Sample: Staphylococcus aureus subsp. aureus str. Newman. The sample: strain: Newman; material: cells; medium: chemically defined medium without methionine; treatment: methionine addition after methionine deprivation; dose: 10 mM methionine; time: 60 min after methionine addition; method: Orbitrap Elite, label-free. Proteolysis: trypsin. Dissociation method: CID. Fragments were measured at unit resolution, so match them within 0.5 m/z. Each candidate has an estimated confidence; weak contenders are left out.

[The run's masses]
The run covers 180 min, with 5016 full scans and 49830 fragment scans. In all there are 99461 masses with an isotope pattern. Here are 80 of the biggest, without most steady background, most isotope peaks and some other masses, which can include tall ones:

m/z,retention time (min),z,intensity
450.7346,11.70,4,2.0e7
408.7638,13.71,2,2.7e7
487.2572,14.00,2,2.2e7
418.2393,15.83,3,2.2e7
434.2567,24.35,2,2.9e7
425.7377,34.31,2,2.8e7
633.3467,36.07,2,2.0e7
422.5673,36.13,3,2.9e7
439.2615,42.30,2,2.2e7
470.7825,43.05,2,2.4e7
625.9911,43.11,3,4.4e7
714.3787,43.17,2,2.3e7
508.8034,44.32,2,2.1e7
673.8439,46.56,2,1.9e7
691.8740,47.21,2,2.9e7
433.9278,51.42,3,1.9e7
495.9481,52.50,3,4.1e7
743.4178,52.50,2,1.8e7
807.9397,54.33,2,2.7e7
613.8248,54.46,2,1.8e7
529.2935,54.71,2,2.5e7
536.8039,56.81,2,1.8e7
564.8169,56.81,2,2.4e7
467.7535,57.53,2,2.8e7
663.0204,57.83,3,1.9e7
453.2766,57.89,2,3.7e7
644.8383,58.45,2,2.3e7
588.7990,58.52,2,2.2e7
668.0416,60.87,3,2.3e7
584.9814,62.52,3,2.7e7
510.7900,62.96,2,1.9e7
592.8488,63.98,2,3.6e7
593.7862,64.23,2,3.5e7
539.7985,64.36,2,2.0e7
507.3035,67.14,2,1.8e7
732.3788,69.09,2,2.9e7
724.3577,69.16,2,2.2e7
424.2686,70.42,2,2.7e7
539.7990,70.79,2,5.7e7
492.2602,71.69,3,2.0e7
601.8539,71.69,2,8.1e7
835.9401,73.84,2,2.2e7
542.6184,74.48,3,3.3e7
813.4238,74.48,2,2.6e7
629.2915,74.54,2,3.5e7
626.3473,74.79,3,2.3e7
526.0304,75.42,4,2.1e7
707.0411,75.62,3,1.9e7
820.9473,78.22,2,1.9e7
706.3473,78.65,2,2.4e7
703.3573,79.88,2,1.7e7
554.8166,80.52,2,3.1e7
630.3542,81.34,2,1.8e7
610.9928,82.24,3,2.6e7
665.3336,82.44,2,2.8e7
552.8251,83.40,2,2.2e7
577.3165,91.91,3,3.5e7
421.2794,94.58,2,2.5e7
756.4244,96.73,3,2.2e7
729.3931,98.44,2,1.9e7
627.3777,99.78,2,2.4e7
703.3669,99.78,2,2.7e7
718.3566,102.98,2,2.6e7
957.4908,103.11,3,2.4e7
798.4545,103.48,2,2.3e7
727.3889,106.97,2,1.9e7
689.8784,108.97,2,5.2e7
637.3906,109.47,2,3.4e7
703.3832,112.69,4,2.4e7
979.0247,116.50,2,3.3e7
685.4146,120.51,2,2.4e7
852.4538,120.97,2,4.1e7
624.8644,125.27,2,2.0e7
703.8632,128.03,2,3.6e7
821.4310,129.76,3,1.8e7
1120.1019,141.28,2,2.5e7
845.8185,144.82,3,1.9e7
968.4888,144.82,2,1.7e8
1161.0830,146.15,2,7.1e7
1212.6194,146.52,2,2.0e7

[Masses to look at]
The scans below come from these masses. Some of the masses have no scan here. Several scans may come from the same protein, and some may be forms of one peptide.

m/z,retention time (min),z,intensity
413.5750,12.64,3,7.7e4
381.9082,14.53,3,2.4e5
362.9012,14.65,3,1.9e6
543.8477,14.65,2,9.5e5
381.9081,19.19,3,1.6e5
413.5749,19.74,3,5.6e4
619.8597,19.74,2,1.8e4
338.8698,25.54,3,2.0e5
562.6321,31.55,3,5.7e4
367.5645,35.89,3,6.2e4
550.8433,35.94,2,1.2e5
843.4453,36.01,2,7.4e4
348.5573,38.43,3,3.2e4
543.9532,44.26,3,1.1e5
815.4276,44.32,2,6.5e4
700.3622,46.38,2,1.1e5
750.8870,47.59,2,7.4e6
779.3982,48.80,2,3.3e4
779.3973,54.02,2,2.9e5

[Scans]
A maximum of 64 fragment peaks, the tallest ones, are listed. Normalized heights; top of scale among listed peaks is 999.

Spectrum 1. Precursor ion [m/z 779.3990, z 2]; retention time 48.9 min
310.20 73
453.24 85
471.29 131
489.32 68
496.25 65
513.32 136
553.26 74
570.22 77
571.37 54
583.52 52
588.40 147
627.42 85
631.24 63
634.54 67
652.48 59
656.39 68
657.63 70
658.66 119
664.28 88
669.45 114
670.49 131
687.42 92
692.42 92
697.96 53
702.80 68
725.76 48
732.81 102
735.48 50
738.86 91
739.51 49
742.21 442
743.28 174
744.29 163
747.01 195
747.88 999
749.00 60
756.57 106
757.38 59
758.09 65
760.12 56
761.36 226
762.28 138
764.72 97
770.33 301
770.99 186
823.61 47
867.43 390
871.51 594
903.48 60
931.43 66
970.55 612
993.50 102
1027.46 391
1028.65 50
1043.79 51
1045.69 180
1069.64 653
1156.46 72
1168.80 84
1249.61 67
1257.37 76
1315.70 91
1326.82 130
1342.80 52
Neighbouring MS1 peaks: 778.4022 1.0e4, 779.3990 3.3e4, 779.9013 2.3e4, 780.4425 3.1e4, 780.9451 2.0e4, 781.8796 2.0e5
Peak annotations: none made
Sequence: unassigned

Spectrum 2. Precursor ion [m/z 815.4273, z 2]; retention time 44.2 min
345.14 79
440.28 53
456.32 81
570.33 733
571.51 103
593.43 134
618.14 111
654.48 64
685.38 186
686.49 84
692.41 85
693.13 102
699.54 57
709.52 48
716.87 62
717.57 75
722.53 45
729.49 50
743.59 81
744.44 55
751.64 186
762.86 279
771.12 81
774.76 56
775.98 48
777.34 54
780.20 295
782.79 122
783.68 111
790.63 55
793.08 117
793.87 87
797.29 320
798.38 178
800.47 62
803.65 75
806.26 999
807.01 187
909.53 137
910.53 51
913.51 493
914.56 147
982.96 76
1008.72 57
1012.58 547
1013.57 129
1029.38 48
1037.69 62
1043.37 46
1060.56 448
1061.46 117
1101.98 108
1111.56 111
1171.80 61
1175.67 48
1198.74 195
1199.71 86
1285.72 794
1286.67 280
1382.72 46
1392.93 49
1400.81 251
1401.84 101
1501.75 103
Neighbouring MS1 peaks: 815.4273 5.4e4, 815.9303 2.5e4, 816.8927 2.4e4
Peak annotations: 456.32: y4 | 570.33: y5 +N | 685.38: y6 +D | 913.51: y8 +VE | 1012.58: y9 +V | 1111.56: y10 +V | 1198.74: y11 +S | 1285.72: y12 +S | 1400.81: y13 +N(deam) | 1501.75: y14 +T | 751.64: y14 2+ | 345.14: b3 +KTN(deam) | 717.57: b7 | 1060.56: b10 +VED | 1382.72: y13-H2O | 699.54: b7-H2O | 1043.37: b10-NH3 | 806.26: precursor-H2O 2+ | 571.51: y5 13C | 686.49: y6 13C | 914.56: y8 13C | 1013.57: y9 13C | 1061.46: b10 13C | 1199.71: y11 13C | 1286.67: y12 13C | 1401.84: y13 13C
Sequence: KTN(deam)SSVVVEDNPAIR, confident, 98%

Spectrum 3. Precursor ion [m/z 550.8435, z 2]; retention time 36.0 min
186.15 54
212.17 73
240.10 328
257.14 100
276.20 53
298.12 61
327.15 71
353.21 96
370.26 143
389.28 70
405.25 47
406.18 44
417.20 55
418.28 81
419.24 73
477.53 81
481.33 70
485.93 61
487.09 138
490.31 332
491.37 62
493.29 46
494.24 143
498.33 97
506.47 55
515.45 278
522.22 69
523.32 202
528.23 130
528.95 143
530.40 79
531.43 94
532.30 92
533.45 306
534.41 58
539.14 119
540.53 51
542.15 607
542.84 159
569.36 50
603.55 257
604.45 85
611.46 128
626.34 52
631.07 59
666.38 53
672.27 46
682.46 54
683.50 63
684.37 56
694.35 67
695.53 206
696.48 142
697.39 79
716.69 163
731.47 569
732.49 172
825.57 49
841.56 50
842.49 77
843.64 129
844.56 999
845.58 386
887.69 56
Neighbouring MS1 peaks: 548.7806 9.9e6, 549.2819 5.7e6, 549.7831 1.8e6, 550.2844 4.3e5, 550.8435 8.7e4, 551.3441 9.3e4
Peak annotations: 276.20: y2 +TR | 389.28: y3 +L | 490.31: y4 +T | 603.55: y5 +I | 731.47: y6 +Q | 844.56: y7 +L | 487.09: y8 2+ +K | 257.14: b2 +(cam)-AK | 370.26: b3 +L | 498.33: b4 +Q | 611.46: b5 +I | 825.57: b7 +TL | 240.10: b2-NH3 | 353.21: b3-NH3 | 481.33: b4-NH3 | 694.35: b6-H2O | 695.53: b6-NH3 | 542.15: precursor-H2O 2+ | 491.37: y4 13C | 604.45: y5 13C | 732.49: y6 13C | 845.58: y7 13C
Sequence: (cam)-AKLQITLTR, tentative, 55%; or AK(cam)LQITLTR, doubtful, 15%
The doubt is over which residue is modified.

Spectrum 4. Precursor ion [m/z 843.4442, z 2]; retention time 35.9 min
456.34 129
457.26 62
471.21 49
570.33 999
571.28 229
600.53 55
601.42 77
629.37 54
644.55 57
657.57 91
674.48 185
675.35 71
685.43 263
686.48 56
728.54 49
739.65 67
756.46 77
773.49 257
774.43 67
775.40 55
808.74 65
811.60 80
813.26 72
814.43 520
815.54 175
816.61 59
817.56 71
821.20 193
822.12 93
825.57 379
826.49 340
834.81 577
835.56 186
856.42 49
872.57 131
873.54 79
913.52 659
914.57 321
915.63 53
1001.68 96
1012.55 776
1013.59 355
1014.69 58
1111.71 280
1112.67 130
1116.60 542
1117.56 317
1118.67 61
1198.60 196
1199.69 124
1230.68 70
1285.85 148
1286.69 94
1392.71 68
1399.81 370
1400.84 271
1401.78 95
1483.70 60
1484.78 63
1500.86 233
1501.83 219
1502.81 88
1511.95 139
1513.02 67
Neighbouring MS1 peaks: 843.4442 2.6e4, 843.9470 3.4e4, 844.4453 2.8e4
Relative to scan 2, the neutral mass is about 56.03 Da heavier. Recurring here: that scan's y4, y5, y6, y8, y9, y10, y11 and y12. Moved by the same mass: scan 2's b7 to 773.49, b10 to 1116.60.
Peak annotations: 456.34: y4 | 570.33: y5 +N | 685.43: y6 +D | 814.43: y7 +E | 913.52: y8 +V | 1012.55: y9 +V | 1111.71: y10 +V | 1198.60: y11 +S | 1285.85: y12 +S | 1399.81: y13 +N | 1500.86: y14 +T | 674.48: b6 | 773.49: b7 +V | 872.57: b8 +V | 1001.68: b9 +E | 1116.60: b10 +D | 1230.68: b11 +N | 1511.95: b14 +PAI | 471.21: b4-NH3 | 756.46: b7-NH3 | 834.81: precursor-H2O 2+ | 571.28: y5 13C | 675.35: b6 13C | 686.48: y6 13C | 774.43: b7 13C | 815.54: y7 13C | 873.54: b8 13C | 914.57: y8 13C | 1013.59: y9 13C | 1112.67: y10 13C | 1117.56: b10 13C | 1199.69: y11 13C | 1286.69: y12 13C | 1400.84: y13 13C | 1501.83: y14 13C | 1513.02: b14 13C
Sequence: (cam)-KTNSSVVVEDNPAIR, tentative, 60%; or K(cam)TNSSVVVEDNPAIR, doubtful, 25%
The doubt is over which residue is modified.

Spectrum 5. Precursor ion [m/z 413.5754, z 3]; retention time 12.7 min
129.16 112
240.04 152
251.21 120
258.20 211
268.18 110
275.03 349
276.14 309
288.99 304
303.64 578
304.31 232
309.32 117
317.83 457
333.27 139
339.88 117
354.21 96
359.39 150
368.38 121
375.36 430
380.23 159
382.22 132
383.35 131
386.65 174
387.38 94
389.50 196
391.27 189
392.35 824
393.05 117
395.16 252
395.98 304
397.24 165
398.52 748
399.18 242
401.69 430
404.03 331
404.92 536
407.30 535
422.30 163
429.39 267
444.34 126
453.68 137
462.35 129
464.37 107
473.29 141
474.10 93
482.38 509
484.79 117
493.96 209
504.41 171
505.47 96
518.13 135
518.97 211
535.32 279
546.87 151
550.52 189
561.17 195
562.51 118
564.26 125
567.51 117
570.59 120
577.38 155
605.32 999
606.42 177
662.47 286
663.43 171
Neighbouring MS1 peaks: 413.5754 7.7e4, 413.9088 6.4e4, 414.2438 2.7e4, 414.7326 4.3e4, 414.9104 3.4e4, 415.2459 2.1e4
Peak annotations: 504.41: y4 | 605.32: y5 +T | 303.64: y5 2+ | 570.59: y9 2+ | 422.30: b3 +VKH(cam) | 535.32: b4 +L | 317.83: b5 2+ +V | 368.38: b6 2+ +T | 482.38: b8 2+ +VE | 546.87: b9 2+ +E | 606.42: y5 13C
Sequence: VKH(cam)LVTVEEK, doubtful, 35%; or (cam)-VKHLVTVEEK, doubtful, 20%; or VK(cam)HLVTVEEK, doubtful, 20%
The doubt is over which residue is modified.

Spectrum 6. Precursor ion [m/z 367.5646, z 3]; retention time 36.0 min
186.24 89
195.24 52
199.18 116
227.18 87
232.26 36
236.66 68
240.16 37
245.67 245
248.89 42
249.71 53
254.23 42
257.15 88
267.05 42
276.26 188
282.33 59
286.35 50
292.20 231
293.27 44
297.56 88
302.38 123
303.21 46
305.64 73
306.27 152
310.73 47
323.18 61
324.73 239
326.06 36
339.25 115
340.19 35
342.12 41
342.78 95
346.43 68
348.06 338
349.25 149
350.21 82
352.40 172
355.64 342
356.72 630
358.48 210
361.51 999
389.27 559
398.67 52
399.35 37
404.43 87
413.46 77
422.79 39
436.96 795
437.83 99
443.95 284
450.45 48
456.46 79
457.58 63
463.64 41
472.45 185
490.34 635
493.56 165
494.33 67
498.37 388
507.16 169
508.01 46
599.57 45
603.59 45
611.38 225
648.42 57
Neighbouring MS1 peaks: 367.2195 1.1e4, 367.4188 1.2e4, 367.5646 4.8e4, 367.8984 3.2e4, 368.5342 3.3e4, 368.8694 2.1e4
Peak annotations: 276.26: y2 +TR | 389.27: y3 +L | 490.34: y4 +T | 245.67: y4 2+ | 302.38: y5 2+ +I | 422.79: y7 2+ +LQ | 257.15: b2 +(cam)-AK | 498.37: b4 +LQ | 249.71: b4 2+ | 611.38: b5 +I | 306.27: b5 2+ | 356.72: b6 2+ +T | 240.16: b2-NH3 | 404.43: b7-H2O 2+ | 361.51: precursor-H2O 3+
Sequence: (cam)-AKLQITLTR, doubtful, 35%; or AK(cam)LQITLTR, doubtful, 35%
The doubt is over which residue is modified.

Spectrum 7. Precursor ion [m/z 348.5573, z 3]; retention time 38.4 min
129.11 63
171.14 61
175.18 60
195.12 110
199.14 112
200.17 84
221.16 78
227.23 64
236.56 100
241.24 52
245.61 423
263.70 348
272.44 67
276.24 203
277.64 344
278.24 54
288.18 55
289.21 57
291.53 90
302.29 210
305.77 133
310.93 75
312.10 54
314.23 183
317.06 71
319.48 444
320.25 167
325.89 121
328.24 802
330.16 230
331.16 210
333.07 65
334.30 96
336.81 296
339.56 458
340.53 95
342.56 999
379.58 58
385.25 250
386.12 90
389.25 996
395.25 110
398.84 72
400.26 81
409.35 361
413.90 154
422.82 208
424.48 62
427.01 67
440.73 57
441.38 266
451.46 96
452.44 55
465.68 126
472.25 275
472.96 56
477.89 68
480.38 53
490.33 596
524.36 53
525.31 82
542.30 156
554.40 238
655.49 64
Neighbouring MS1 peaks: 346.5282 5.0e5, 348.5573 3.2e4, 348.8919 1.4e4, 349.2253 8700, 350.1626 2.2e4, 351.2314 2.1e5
Peak annotations: 175.18: y1 +R | 276.24: y2 +T | 389.25: y3 +L | 195.12: y3 2+ | 490.33: y4 +T | 245.61: y4 2+ | 302.29: y5 2+ +I | 422.82: y7 2+ +LQ | 441.38: b4 | 221.16: b4 2+ | 554.40: b5 +I | 277.64: b5 2+ | 655.49: b6 +T | 328.24: b6 2+ | 385.25: b7 2+ +L | 342.56: precursor-H2O 3+
Sequence: AKLQITLTR, confident, 99%

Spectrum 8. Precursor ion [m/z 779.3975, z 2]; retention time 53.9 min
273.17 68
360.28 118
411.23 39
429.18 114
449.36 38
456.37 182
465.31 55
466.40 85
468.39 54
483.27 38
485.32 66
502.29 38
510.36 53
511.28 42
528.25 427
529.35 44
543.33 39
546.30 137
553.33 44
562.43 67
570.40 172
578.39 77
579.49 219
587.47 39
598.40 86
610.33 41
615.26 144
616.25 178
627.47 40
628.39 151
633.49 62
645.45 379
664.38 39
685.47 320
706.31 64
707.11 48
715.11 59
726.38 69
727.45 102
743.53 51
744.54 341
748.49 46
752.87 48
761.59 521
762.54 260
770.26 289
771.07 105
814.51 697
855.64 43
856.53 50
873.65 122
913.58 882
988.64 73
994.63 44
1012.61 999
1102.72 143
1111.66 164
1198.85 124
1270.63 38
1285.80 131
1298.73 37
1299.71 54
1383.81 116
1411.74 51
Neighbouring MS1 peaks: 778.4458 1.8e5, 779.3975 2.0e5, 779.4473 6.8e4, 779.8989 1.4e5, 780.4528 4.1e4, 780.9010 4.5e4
Compared with scan 2, the neutral mass is about 72.06 Da lighter. Shared peaks include that scan's y4, y5, y6, y8, y9, y10, y11 and y12. Shifted by that mass: scan 2's b3 to 273.17 (b2 here), b7 to 645.45 (b6 here), b10 to 988.64 (b9 here).
Peak annotations: 456.37: y4 | 570.40: y5 +N | 685.47: y6 +D | 814.51: y7 +E | 913.58: y8 +V | 1012.61: y9 +V | 1111.66: y10 +V | 1198.85: y11 +S | 1285.80: y12 +S | 273.17: b2 +(cam)-TN | 360.28: b3 +S | 546.30: b5 +SV | 645.45: b6 +V | 744.54: b7 +V | 873.65: b8 +E | 988.64: b9 +D | 1102.72: b10 +N | 1270.63: b12 +PA | 1383.81: b13 +I | 553.33: y5-NH3 | 994.63: y9-H2O | 429.18: b4-H2O | 528.25: b5-H2O | 627.47: b6-H2O | 628.39: b6-NH3 | 727.45: b7-NH3 | 855.64: b8-H2O | 856.53: b8-NH3 | 770.26: precursor-H2O 2+
Sequence: (cam)-TNSSVVVEDNPAIR, leaning, 70%

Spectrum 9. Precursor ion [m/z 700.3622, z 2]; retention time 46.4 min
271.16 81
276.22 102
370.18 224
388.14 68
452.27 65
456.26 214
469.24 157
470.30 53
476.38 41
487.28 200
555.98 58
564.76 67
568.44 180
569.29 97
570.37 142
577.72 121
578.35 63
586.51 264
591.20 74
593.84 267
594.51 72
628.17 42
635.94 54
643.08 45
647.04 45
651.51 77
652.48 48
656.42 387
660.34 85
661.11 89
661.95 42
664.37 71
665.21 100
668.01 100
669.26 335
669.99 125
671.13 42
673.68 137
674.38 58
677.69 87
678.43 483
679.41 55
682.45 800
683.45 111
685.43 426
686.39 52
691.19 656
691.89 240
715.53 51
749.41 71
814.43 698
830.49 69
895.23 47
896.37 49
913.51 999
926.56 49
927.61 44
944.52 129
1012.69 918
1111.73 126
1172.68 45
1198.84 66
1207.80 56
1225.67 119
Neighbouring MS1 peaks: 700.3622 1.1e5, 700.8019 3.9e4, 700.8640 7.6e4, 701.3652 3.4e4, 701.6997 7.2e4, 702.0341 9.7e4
Relative to scan 2, the neutral mass is about 230.13 Da lighter. Recurring here: that scan's y4, y5, y6, y8, y9, y10 and y11. Shifted by that mass: scan 2's b7 to 487.28 (b5 here), b10 to 830.49 (b8 here).
Peak annotations: 456.26: y4 | 570.37: y5 +N | 685.43: y6 +D | 814.43: y7 +E | 913.51: y8 +V | 1012.69: y9 +V | 1111.73: y10 +V | 1198.84: y11 +S | 388.14: b4 | 487.28: b5 +V | 586.51: b6 +V | 715.53: b7 +E | 830.49: b8 +D | 944.52: b9 +N | 1225.67: b12 +PAI | 271.16: b3-H2O | 370.18: b4-H2O | 469.24: b5-H2O | 568.44: b6-H2O | 926.56: b9-H2O | 1207.80: b12-H2O | 691.19: precursor-H2O 2+ | 686.39: y6 13C
Sequence: NSSVVVEDNPAIR, confident, 99%

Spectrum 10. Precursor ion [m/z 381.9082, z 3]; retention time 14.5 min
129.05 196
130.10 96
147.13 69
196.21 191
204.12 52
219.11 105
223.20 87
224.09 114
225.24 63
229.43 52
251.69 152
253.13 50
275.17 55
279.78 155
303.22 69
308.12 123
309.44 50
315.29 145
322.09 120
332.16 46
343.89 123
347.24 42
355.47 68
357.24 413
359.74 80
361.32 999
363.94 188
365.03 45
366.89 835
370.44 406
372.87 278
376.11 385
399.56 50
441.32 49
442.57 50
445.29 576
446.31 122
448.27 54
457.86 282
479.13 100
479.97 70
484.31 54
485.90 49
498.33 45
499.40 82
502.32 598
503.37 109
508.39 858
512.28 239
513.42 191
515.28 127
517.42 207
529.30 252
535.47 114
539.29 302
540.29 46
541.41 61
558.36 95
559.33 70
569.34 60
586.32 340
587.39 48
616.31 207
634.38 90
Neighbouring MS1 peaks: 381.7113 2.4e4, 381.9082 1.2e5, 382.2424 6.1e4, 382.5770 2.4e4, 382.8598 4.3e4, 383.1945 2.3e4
Peak annotations: 147.13: y1 +K | 275.17: y2 +K | 445.29: y4 +GL | 223.20: y4 2+ | 558.36: y5 +L | 279.78: y5 2+ | 315.29: y6 2+ +A | 457.86: y8 2+ +VE(cam) | 508.39: y9 2+ +T | 515.28: b4 | 586.32: b5 +A | 498.33: b4-NH3 | 499.40: b9 2+ or y9-H2O 2+ | 376.11: precursor-H2O 3+ | 446.31: y4 13C | 587.39: b5 13C
Sequence: KTVE(cam)ALGLKK, tentative, 55%; or KTVEALGLK(cam)K, doubtful, 10%
The doubt is over which residue is modified.

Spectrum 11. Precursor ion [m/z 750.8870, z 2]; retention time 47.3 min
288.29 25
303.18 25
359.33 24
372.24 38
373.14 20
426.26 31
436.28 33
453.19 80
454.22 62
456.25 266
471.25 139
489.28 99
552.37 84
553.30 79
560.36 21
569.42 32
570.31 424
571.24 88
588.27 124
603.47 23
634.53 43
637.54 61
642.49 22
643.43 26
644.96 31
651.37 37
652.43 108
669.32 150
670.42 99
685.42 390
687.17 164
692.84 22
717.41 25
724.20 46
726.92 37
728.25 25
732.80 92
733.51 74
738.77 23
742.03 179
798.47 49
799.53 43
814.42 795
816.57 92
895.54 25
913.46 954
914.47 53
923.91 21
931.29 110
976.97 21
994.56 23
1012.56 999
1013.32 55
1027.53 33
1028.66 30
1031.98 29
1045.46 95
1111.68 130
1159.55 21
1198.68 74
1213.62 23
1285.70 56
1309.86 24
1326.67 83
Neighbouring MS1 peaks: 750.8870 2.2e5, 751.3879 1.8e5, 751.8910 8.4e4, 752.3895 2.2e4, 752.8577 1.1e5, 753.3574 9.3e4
Relative to scan 9, the neutral mass is about 101.05 Da heavier. The peaks in common include that scan's y4, y5, y6, y7, y8, y9, y10 and y11. Shifted by that mass: that scan's b4 to 489.28 (b5 here), b5 to 588.27 (b6 here), b7 to 816.57 (b8 here), b9 to 1045.46 (b10 here), b12 to 1326.67 (b13 here).
Peak annotations: 288.29: y2 +IR | 359.33: y3 +A | 456.25: y4 +P | 570.31: y5 +N | 685.42: y6 +D | 814.42: y7 +E | 913.46: y8 +V | 1012.56: y9 +V | 1111.68: y10 +V | 1198.68: y11 +S | 1285.70: y12 +S | 643.43: y12 2+ | 303.18: b3 +TNS | 489.28: b5 +SV | 588.27: b6 +V | 816.57: b8 +VE | 1045.46: b10 +DN | 1213.62: b12 +PA | 1326.67: b13 +I | 552.37: y5-H2O | 895.54: y8-H2O | 994.56: y9-H2O | 372.24: b4-H2O | 471.25: b5-H2O | 669.32: b7-H2O | 798.47: b8-H2O | 1027.53: b10-H2O | 560.36: a6 | 742.03: precursor-H2O 2+
Sequence: TNSSVVVEDNPAIR, confident, 99%

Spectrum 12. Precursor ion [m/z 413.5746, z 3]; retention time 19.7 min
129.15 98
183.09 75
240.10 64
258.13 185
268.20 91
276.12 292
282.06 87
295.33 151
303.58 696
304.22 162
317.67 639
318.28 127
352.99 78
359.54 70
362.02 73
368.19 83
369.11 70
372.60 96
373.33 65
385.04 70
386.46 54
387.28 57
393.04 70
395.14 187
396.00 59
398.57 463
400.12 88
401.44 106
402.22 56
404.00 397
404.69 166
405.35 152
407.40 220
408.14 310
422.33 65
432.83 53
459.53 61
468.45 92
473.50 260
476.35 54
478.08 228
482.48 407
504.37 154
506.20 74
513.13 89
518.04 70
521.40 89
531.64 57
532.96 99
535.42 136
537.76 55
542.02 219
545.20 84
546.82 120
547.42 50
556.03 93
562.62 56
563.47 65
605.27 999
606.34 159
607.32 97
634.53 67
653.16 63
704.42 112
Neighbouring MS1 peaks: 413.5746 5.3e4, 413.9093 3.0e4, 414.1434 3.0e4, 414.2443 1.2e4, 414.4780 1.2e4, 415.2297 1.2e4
Peak annotations: 276.12: y2 +EK | 405.35: y3 +E | 504.37: y4 +V | 605.27: y5 +T | 303.58: y5 2+ | 704.42: y6 +V | 352.99: y6 2+ | 478.08: y8 2+ +HL | 542.02: y9 2+ +K | 422.33: b3 +(cam)-VKH | 535.42: b4 +L | 634.53: b5 +V | 317.67: b5 2+ | 368.19: b6 2+ +T | 482.48: b8 2+ +VE | 546.82: b9 2+ +E | 258.13: y2-H2O | 387.28: y3-H2O | 473.50: b8-H2O 2+ | 129.15: a1 or y1-H2O | 268.20: b2-NH3 or b4 2+ | 606.34: y5 13C
Sequence: (cam)-VKHLVTVEEK, leaning, 65%; or VKH(cam)LVTVEEK, doubtful, 10%; or VK(cam)HLVTVEEK, doubtful, 5%
The doubt is over which residue is modified.

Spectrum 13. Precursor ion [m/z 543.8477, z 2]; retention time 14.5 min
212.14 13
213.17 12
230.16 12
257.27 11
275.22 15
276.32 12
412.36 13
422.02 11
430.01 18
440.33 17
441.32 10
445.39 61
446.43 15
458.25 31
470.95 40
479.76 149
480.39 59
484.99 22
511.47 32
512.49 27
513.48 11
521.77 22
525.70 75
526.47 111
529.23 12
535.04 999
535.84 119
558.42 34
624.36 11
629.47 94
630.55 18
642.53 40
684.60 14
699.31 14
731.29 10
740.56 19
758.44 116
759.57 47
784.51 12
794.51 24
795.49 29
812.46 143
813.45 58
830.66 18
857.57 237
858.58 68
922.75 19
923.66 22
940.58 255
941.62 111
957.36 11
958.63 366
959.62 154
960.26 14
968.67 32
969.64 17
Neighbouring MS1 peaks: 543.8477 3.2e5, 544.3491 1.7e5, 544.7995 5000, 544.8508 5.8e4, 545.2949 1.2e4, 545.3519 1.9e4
Peak annotations: 445.39: y4 | 558.42: y5 +L | 629.47: y6 +A | 758.44: y7 +E | 857.57: y8 +V | 958.63: y9 +T | 479.76: y9 2+ | 458.25: b4 | 642.53: b6 +AL | 812.46: b8 +GL | 940.58: b9 +K | 794.51: b8-H2O | 795.49: b8-NH3 | 923.66: b9-NH3 | 535.04: precursor-H2O 2+ | 446.43: y4 13C | 630.55: y6 13C | 759.57: y7 13C | 813.45: b8 13C | 858.58: y8 13C | 959.62: y9 13C
Sequence: KTVEALGLKK, confident, 99%

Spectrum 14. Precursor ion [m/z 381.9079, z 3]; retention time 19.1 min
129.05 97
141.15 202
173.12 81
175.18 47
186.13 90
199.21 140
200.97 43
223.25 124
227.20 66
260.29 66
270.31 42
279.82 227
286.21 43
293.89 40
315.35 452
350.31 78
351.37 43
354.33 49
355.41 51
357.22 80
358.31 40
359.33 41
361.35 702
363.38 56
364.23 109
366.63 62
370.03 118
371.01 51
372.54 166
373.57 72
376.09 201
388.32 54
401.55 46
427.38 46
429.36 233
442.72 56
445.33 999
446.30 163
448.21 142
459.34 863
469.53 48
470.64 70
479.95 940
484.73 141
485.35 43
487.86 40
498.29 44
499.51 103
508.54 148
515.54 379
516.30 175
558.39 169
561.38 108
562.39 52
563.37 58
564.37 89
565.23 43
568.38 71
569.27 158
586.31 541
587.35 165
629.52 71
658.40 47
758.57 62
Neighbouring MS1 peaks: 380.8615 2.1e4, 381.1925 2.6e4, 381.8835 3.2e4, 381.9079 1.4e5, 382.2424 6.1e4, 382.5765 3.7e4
Compared with scan 13, the neutral mass is about 57.02 Da heavier. Recurring here: scan 13's y4, y5, y6, y7 and y9 2+.
Peak annotations: 388.32: y3 +LKK | 445.33: y4 +G | 223.25: y4 2+ | 558.39: y5 +L | 279.82: y5 2+ | 629.52: y6 +A | 315.35: y6 2+ | 758.57: y7 +E | 429.36: y8 2+ +V | 479.95: y9 2+ +T | 186.13: b1 +(cam)-K | 586.31: b5 | 293.89: b5 2+ | 350.31: b6 2+ +L | 499.51: b9 2+ +GLK | 129.05: y1-H2O | 498.29: b4-NH3 | 376.09: precursor-H2O 3+ | 446.30: y4 13C | 587.35: b5 13C
Sequence: (cam)-KTVEALGLKK, tentative, 50%; or K(cam)TVEALGLKK, doubtful, 25%
The doubt is over which residue is modified.

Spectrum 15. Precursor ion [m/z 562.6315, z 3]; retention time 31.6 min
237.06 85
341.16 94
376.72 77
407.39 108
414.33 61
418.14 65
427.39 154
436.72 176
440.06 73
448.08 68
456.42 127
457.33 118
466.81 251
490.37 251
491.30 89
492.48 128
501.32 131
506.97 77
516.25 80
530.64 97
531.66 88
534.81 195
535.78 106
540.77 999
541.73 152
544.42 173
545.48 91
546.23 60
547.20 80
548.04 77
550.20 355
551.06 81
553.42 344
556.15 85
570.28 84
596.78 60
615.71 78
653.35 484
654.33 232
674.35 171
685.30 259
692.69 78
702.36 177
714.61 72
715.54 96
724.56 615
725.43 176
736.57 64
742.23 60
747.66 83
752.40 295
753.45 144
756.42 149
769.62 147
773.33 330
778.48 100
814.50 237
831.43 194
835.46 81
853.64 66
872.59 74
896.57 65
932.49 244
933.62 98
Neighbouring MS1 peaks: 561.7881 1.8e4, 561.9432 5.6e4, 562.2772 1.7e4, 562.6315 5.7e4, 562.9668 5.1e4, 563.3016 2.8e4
Peak annotations: 456.42: y4 | 570.28: y5 +N | 685.30: y6 +D | 814.50: y7 +E | 506.97: y9 2+ +VV | 556.15: y10 2+ +V | 674.35: b6 | 773.33: b7 +V | 872.59: b8 +V | 436.72: b8 2+ | 501.32: b9 2+ +E | 615.71: b11 2+ +DN | 756.42: b14 2+ +PAI | 341.16: y3-H2O | 492.48: b9-H2O 2+ | 550.20: b10-H2O 2+ or b10-NH3 2+
Sequence: (cam)-KTNSSVVVEDNPAIR, doubtful, 25%; or K(cam)TNSSVVVEDNPAIR, doubtful, 20%
The doubt is over which residue is modified.

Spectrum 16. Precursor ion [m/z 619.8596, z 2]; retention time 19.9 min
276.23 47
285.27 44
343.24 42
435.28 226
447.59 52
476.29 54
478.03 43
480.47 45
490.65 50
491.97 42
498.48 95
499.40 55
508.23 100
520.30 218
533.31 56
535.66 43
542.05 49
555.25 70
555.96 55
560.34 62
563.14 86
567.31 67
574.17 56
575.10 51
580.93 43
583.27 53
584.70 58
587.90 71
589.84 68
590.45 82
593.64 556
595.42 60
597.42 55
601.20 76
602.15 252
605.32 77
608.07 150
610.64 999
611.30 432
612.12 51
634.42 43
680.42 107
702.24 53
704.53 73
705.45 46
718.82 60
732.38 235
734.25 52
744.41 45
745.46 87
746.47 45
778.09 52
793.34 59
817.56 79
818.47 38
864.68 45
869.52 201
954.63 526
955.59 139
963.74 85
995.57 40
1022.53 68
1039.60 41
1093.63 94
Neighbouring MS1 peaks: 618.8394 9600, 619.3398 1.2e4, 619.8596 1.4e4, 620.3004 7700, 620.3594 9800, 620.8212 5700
Peak annotations: 276.23: y2 +EK | 605.32: y5 +TVE | 704.53: y6 +V | 954.63: y8 +HL | 285.27: b2 +(cam)-VK | 634.42: b5 +HLV | 963.74: b8 +TVE | 610.64: precursor-H2O 2+ | 955.59: y8 13C
Sequence: (cam)-VKHLVTVEEK, leaning, 65%; or VK(cam)HLVTVEEK, doubtful, 15%
The doubt is over which residue is modified.

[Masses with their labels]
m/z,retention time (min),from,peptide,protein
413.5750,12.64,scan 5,VKH(cam)LVTVEEK (only a guess),"rpmD, if the peptide is right"
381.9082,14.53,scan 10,KTVE(cam)ALGLKK (uncertain),"rpmD, if the peptide is right"
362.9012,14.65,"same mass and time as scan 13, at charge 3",KTVEALGLKK,rpmD
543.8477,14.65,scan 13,KTVEALGLKK,rpmD
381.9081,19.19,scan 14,(cam)-KTVEALGLKK (uncertain),"rpmD, if the peptide is right"
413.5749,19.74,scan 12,(cam)-VKHLVTVEEK (site uncertain),rpmD
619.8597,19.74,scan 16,(cam)-VKHLVTVEEK (uncertain),"rpmD, if the peptide is right"
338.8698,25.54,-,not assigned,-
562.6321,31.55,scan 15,(cam)-KTNSSVVVEDNPAIR (only a guess),"rpmD, if the peptide is right"
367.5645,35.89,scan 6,(cam)-AKLQITLTR (only a guess),"rpmD, if the peptide is right"
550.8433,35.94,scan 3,(cam)-AKLQITLTR (uncertain),"rpmD, if the peptide is right"
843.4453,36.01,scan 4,(cam)-KTNSSVVVEDNPAIR (site uncertain),rpmD
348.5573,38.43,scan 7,AKLQITLTR,rpmD
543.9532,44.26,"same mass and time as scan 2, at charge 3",KTN(deam)SSVVVEDNPAIR,rpmD
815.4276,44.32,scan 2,KTN(deam)SSVVVEDNPAIR,rpmD
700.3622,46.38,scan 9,NSSVVVEDNPAIR,rpmD
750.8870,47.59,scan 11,TNSSVVVEDNPAIR,rpmD
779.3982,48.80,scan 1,not assigned,-
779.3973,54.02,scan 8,(cam)-TNSSVVVEDNPAIR (uncertain),"rpmD, if the peptide is right"

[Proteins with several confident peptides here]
- Scans 2, 4, 7, 9, 11, 12 and 13: 6 peptides of Large ribosomal subunit protein uL30 (rpmD, A6QJ74). These scans cover residues 2-10, 21-44 and 50-59 of its 59 residues. Scans 3, 5, 6, 8, 10, 14, 15 and 16 may belong here too.